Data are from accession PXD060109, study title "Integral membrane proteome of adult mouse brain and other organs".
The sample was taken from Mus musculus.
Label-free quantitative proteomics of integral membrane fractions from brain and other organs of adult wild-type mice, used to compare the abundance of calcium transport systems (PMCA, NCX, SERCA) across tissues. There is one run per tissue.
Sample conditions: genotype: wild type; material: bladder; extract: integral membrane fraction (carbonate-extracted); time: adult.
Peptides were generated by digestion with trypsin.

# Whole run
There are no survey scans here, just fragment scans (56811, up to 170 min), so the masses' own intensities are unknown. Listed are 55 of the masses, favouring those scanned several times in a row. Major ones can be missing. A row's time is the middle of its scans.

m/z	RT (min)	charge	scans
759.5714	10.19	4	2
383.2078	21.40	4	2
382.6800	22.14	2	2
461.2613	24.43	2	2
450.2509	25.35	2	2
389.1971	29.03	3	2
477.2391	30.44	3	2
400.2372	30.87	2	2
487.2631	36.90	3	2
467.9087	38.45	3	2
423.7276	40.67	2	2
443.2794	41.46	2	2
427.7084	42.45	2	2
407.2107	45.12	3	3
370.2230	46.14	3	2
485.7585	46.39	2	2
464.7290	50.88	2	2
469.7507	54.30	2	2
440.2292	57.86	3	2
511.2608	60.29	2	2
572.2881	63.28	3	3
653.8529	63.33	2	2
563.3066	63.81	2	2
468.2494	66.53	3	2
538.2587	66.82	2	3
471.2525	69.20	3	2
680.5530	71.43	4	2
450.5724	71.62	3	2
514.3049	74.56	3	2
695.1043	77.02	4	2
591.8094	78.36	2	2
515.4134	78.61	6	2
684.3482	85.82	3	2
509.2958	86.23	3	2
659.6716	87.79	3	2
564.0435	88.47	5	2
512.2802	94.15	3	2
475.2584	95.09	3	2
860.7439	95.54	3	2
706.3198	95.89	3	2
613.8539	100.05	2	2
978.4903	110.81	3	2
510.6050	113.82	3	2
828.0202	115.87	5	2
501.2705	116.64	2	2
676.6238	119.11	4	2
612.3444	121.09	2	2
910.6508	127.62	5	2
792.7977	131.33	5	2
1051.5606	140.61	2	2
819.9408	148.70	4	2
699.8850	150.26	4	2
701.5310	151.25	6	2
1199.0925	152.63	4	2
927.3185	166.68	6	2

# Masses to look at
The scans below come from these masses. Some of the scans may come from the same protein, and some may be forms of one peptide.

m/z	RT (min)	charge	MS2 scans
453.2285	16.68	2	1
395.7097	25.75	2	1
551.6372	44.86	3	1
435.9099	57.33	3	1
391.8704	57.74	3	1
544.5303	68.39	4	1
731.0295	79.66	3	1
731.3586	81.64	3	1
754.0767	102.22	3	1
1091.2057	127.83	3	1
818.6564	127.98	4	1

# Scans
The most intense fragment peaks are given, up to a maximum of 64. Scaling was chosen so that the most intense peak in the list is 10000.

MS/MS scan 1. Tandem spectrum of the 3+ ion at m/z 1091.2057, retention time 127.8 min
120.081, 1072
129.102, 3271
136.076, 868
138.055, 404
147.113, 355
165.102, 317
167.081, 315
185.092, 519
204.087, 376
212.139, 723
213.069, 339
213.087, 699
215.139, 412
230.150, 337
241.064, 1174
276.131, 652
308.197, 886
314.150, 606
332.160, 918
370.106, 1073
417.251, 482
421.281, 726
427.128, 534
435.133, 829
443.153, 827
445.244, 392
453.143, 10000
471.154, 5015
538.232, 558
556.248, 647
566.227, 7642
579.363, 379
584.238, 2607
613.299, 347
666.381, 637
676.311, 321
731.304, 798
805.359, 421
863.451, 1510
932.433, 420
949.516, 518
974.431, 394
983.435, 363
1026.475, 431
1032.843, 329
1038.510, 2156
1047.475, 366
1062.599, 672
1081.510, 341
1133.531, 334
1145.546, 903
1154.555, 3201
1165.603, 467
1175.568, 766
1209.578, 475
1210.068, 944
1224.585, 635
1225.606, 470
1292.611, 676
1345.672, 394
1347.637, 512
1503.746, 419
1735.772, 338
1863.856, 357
What each peak is:
147.113  y1
863.451  y7
1165.603  y10
1026.475  y17^2
1224.585  y20^2
1038.510  y27^3
666.381  b7
129.102  y1-H2O
120.081  imm. F
136.076  imm. Y
Candidate peptides:
  SAPPIISASPWLYQSAC(cam)NYSSKPTFELEK | 60%

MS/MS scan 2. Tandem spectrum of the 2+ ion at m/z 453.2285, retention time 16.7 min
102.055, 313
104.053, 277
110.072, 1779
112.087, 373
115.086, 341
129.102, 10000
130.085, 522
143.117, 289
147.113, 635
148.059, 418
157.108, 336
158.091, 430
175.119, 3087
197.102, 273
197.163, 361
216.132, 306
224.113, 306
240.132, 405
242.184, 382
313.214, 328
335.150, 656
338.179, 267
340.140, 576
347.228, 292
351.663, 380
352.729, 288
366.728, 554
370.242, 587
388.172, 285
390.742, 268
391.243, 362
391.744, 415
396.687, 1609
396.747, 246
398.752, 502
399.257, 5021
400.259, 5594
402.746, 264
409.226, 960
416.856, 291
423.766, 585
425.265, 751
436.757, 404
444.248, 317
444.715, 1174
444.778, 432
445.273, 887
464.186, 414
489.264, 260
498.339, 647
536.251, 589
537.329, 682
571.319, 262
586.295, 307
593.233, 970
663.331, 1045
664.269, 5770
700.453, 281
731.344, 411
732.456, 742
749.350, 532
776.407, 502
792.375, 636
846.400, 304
What each peak is:
175.119  y1
335.150  y2
464.186  y3
593.233  y4
664.269  y5
792.375  y6
396.687  y6^2
242.184  b2
571.319  b5
731.344  b6
157.108  y1-H2O
158.091  y1-NH3
388.172  y6-NH3^2
444.715  prec-NH3^2
102.055  imm. E
112.087  imm. R-NH3
Candidate peptides:
  LKAEEC(cam)R | 99%

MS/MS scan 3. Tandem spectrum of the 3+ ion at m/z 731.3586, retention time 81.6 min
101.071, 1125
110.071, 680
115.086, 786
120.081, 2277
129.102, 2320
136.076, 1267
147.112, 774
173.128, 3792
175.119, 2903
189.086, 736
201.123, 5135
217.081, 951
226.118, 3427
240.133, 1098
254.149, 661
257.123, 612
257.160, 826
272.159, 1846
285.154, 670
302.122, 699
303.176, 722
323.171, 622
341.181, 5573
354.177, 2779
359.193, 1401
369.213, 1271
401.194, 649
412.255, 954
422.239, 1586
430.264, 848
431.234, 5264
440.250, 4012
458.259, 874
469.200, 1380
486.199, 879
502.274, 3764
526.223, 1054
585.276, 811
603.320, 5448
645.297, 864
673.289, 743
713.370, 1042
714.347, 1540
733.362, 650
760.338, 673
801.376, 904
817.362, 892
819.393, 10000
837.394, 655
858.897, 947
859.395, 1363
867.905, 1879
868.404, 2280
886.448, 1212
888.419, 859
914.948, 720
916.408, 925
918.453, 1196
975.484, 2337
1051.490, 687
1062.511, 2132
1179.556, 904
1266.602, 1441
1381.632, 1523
What each peak is:
175.119  y1
303.176  y2
431.234  y4
502.274  y5
603.320  y6
819.393  y8
918.453  y9
975.484  y10
1062.511  y11
1266.602  y13
1381.632  y14
867.905  y17^2
201.123  b2
272.159  b3
359.193  b4
458.259  b5
714.347  y7-H2O
801.376  y8-H2O
401.194  y8-H2O^2
858.897  y17-H2O^2
859.395  y17-NH3^2
254.149  b3-H2O
341.181  b4-H2O
440.250  b5-H2O
173.128  a2
430.264  a5
189.086  internal SE-CO
217.081  internal SE
226.118  internal PQ
257.123  internal QQ
354.177  internal PQQ
469.200  internal PQQN(deam)
526.223  internal PQQN(deam)G
673.289  internal PQQN(deam)GF
101.071  imm. Q
120.081  imm. F
868.404  y17^2 iso1
Candidate peptides:
  SLASVPQQN(deam)GFSGVSETAGAQR | 98%

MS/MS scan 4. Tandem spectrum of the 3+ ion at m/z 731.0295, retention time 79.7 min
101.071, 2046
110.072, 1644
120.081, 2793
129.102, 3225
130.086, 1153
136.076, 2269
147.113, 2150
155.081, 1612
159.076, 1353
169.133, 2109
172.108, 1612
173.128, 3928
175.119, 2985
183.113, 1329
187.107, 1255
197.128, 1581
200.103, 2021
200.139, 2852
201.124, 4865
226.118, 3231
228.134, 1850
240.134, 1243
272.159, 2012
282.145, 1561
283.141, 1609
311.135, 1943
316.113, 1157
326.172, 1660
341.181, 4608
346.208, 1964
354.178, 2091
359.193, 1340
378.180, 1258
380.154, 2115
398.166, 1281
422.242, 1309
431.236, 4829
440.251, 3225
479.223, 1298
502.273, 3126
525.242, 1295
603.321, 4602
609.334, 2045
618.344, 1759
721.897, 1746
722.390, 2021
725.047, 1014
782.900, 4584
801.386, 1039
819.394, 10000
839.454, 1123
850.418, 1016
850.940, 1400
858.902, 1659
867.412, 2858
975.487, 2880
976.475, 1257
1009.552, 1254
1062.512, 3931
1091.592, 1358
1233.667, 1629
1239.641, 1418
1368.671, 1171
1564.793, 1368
Relative to scan 3, this peptide measures about 0.99 Da lighter. Shared peaks include that scan's b4, y1, y4, y5, y6, y8, y10 and y11. Moved by the same mass, divided by the ion's charge: scan 3's y17^2 to 867.412.
What each peak is:
175.119  y1
431.236  y4
502.273  y5
603.321  y6
819.394  y8
975.487  y10
1062.512  y11
867.412  y17^2
201.124  b2
272.159  b3
359.193  b4
801.386  y8-H2O
858.902  y17-NH3^2
183.113  b2-H2O
341.181  b4-H2O
440.251  b5-H2O
173.128  a2
159.076  internal AS
169.133  internal VP-CO
187.107  internal SV
197.128  internal VP
226.118  internal PQ
354.178  internal PQQ
525.242  internal PQQNG
101.071  imm. Q
120.081  imm. F
Candidate peptides:
  SLASVPQQNGFSGVSETAGAQR | 99%
Probable co-eluting peptide: QAGASVLPVETEAQEHVVAQK [z=3] - y1 147.113, b2 200.103, y3 346.208, y11 1239.641, y12 1368.671, y14 1564.793

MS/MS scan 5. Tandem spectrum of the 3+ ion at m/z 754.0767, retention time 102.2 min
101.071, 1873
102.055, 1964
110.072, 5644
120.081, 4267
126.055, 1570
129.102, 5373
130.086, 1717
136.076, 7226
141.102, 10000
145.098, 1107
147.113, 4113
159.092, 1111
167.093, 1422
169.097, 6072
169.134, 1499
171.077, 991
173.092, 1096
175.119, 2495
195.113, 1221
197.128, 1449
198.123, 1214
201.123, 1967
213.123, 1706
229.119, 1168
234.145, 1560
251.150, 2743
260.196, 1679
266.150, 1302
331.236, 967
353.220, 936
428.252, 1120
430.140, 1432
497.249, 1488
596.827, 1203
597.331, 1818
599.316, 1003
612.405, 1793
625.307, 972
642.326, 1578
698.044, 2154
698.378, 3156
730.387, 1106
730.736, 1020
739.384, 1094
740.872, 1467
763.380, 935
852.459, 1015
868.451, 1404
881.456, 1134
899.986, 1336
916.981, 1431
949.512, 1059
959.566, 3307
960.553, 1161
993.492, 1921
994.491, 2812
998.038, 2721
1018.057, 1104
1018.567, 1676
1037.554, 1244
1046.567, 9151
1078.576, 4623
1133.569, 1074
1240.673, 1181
What each peak is:
147.113  y1
260.196  y2
331.236  y3
612.405  y6
959.566  y9
1240.673  y11
899.986  y16^2
949.512  y17^2
998.038  y18^2
1046.567  y19^2
698.044  y19^3
169.097  b2
266.150  b3
129.102  y1-H2O
130.086  y1-NH3
1037.554  y19-H2O^2
599.316  b11-NH3^2
642.326  b12-H2O^2
141.102  a2
169.134  internal PV-CO
195.113  internal PP
197.128  internal PV
353.220  internal PLAA
110.072  imm. H
136.076  imm. Y
698.378  y19^3 iso1
Candidate peptides:
  APPPVAYNPIH(cam)SPSYPLAAIK | 70%

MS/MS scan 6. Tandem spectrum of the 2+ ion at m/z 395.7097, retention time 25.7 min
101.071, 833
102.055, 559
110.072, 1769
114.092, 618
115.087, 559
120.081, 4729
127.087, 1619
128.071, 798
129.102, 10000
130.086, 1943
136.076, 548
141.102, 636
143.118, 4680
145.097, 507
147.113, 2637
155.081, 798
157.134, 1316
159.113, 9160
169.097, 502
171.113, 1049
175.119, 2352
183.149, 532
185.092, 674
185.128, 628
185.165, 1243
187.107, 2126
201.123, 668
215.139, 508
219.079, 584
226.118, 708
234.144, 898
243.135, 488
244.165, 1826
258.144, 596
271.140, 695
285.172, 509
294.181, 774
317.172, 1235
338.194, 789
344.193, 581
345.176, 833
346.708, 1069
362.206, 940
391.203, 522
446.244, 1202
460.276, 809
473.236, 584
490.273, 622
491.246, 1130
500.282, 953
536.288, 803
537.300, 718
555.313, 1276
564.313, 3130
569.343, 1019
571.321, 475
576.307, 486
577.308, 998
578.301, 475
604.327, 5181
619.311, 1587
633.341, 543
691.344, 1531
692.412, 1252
What each peak is:
147.113  y1
446.244  y4
691.344  y7
187.107  b2
345.176  b4
129.102  y1-H2O
130.086  y1-NH3
169.097  b2-H2O
159.113  a2
Candidate peptides:
  VSSAPAMK | 90%

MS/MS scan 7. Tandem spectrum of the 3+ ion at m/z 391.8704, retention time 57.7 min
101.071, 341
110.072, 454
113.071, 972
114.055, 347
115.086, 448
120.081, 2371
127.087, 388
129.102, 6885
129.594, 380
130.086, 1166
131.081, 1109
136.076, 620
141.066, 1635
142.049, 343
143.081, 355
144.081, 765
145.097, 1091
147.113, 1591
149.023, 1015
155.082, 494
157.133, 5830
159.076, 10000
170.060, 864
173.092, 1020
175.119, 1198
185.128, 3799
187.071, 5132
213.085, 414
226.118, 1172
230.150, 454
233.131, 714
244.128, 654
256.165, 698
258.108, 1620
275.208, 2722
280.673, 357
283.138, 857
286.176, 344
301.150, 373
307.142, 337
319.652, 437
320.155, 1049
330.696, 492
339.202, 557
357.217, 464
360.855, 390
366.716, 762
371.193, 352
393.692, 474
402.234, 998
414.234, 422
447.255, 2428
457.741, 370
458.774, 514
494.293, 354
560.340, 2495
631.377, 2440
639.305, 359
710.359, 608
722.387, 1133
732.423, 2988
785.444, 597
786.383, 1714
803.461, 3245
What each peak is:
147.113  y1
786.383  y6
393.692  y6^2
457.741  y7^2
159.076  b2
129.102  y1-H2O
130.086  y1-NH3
722.387  y6-CH4SO
141.066  b2-H2O
371.193  b4-NH3
131.081  a2
120.081  imm. F
Candidate peptides:
  GTTKPM(ox)FTFK | 90%
Probable co-eluting peptide: DAALATALGDKK [z=3] - b2 187.071, b3 258.108, y2 275.208, y4 447.255, y5 560.340, y6 631.377, y7 732.423, y8 803.461

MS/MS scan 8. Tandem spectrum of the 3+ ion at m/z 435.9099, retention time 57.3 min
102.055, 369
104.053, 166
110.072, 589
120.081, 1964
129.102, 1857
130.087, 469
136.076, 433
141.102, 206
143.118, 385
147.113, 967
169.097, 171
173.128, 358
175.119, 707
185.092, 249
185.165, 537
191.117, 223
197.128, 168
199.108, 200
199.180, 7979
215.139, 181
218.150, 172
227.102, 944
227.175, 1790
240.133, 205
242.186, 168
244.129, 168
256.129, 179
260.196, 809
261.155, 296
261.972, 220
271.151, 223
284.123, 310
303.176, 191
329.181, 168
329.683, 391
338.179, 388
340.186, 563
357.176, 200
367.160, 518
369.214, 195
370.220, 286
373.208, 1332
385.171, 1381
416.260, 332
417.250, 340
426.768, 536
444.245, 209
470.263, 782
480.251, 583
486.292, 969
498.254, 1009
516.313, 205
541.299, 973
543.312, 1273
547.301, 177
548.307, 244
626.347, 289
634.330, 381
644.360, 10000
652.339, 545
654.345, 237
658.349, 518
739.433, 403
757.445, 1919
What each peak is:
147.113  y1
373.208  y3
444.245  y4
541.299  y5
271.151  y5^2
338.179  b3
652.339  b6
129.102  y1-H2O
130.087  y1-NH3
547.301  b5-H2O
634.330  b6-H2O
173.128  a2
102.055  imm. E
110.072  imm. H
Candidate peptides:
  TVHINSIPAPEK | 90%

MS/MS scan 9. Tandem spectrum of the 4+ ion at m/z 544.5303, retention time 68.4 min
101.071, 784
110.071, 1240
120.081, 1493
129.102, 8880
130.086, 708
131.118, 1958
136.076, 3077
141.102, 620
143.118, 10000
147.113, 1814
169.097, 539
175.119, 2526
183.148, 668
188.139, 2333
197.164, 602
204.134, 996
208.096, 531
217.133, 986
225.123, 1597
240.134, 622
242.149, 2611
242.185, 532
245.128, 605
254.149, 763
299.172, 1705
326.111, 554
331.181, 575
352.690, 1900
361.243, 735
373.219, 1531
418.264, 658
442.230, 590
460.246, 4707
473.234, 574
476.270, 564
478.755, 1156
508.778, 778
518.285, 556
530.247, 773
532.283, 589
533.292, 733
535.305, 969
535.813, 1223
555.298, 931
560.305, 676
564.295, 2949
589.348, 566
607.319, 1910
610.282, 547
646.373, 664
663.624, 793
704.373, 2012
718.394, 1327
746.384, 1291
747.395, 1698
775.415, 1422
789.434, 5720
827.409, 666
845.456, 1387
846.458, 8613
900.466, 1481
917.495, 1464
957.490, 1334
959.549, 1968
What each peak is:
175.119  y1
373.219  y3
607.319  y5
704.373  y6
352.690  y6^2
775.415  y7
240.134  internal PAA
101.071  imm. Q
120.081  imm. F
Candidate peptides:
  (cam)-TAKPFLGSMNQPAAPFSPTR | 20%
  TAK(cam)PFLGSMNQPAAPFSPTR | 10%
Localization is not certain.

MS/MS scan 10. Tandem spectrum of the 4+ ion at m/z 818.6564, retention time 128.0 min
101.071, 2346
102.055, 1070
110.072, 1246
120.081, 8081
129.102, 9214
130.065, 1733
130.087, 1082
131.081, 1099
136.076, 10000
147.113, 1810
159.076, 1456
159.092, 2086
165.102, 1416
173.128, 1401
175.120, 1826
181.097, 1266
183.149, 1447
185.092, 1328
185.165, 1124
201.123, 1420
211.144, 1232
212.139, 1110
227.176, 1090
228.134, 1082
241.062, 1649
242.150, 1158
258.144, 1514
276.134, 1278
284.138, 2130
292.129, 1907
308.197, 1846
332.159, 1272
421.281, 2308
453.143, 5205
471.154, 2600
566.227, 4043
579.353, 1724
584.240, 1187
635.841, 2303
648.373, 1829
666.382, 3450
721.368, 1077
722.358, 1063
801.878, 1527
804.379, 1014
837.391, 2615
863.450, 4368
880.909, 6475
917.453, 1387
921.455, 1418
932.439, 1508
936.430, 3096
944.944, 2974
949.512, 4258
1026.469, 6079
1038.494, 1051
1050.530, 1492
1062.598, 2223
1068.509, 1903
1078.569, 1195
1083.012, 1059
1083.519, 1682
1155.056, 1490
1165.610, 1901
What each peak is:
147.113  y1
863.450  y7
1078.569  y9
1165.610  y10
801.878  y13^2
837.391  y14^2
880.909  y15^2
944.944  y16^2
1026.469  y17^2
1083.012  y18^2
159.076  b2
579.353  b6
666.382  b7
129.102  y1-H2O
130.087  y1-NH3
258.144  y2-H2O
936.430  y16-NH3^2
648.373  b7-H2O
131.081  a2
228.134  a3
173.128  internal IS-CO
183.149  internal PI-CO
185.092  internal SP
201.123  internal IS
211.144  internal PI
227.176  internal II
284.138  internal PW
292.129  internal YQ
308.197  internal PPI
421.281  internal PPII
101.071  imm. Q
102.055  imm. E
120.081  imm. F
136.076  imm. Y
159.092  imm. W
1083.519  y18^2 iso1
Candidate peptides:
  SAPPIISASPWLYQSAC(cam)NYSSKPTFELEK | 90%

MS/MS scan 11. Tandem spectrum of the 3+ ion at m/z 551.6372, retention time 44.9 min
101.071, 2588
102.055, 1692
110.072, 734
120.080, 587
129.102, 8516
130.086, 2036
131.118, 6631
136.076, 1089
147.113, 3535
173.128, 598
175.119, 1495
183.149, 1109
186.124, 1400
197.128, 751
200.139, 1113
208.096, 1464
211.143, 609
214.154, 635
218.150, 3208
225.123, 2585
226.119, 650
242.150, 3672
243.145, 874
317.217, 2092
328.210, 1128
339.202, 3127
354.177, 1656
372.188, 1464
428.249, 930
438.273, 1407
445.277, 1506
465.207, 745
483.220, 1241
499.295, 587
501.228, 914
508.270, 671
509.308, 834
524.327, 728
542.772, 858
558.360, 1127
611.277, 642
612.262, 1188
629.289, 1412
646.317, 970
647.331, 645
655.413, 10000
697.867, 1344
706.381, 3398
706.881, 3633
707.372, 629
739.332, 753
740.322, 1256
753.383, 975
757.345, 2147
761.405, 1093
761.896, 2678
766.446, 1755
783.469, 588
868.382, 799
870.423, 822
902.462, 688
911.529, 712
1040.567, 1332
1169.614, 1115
What each peak is:
147.113  y1
218.150  y2
317.217  y3
445.277  y4
558.360  y5
655.413  y6
328.210  y6^2
783.469  y7
911.529  y8
1040.567  y9
1169.614  y10
706.381  y13^2
242.150  b2
870.423  b8
129.102  y1-H2O
130.086  y1-NH3
200.139  y2-H2O
428.249  y4-NH3
766.446  y7-NH3
697.867  y13-NH3^2
761.405  y14-H2O^2
761.896  y14-NH3^2
225.123  b2-NH3
214.154  a2
183.149  internal PL-CO
186.124  internal GK
211.143  internal PL
226.119  internal QP
243.145  internal GGK
339.202  internal QPL
354.177  internal QQP
372.188  internal GGKE
438.273  internal PLQV
483.220  internal EQQP
509.308  internal PLQVA
101.071  imm. Q
102.055  imm. E
706.881  y13^2 iso1
Candidate peptides:
  LQGGKEEQQPLQVAK | 99%

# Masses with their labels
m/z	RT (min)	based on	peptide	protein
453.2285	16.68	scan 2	LKAEEC(cam)R	Synpo2
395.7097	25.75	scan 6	VSSAPAMK	Synpo2
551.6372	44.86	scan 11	LQGGKEEQQPLQVAK	Synpo2
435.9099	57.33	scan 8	TVHINSIPAPEK	Synpo2
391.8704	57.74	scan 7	GTTKPM(ox)FTFK	Synpo2
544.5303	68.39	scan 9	(cam)-TAKPFLGSMNQPAAPFSPTR (only a guess)	Synpo2, if the peptide is right
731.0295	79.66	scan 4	SLASVPQQNGFSGVSETAGAQR	Synpo2
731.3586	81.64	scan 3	SLASVPQQN(deam)GFSGVSETAGAQR	Synpo2
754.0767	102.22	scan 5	APPPVAYNPIH(cam)SPSYPLAAIK (uncertain)	Synpo2, if the peptide is right
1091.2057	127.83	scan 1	SAPPIISASPWLYQSAC(cam)NYSSKPTFELEK (uncertain)	Synpo2, if the peptide is right
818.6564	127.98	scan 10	SAPPIISASPWLYQSAC(cam)NYSSKPTFELEK	Synpo2

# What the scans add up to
- Scans 2, 3, 4, 6, 7, 8, 10 and 11: 7 peptides of Synaptopodin-2 (Synpo2, E9Q1U2). These scans cover residues 21-35, 232-243, 284-290, 552-573, 683-692, 989-996 and 1090-1118 of its 1257 residues. Scans 1, 5 and 9 may belong here too.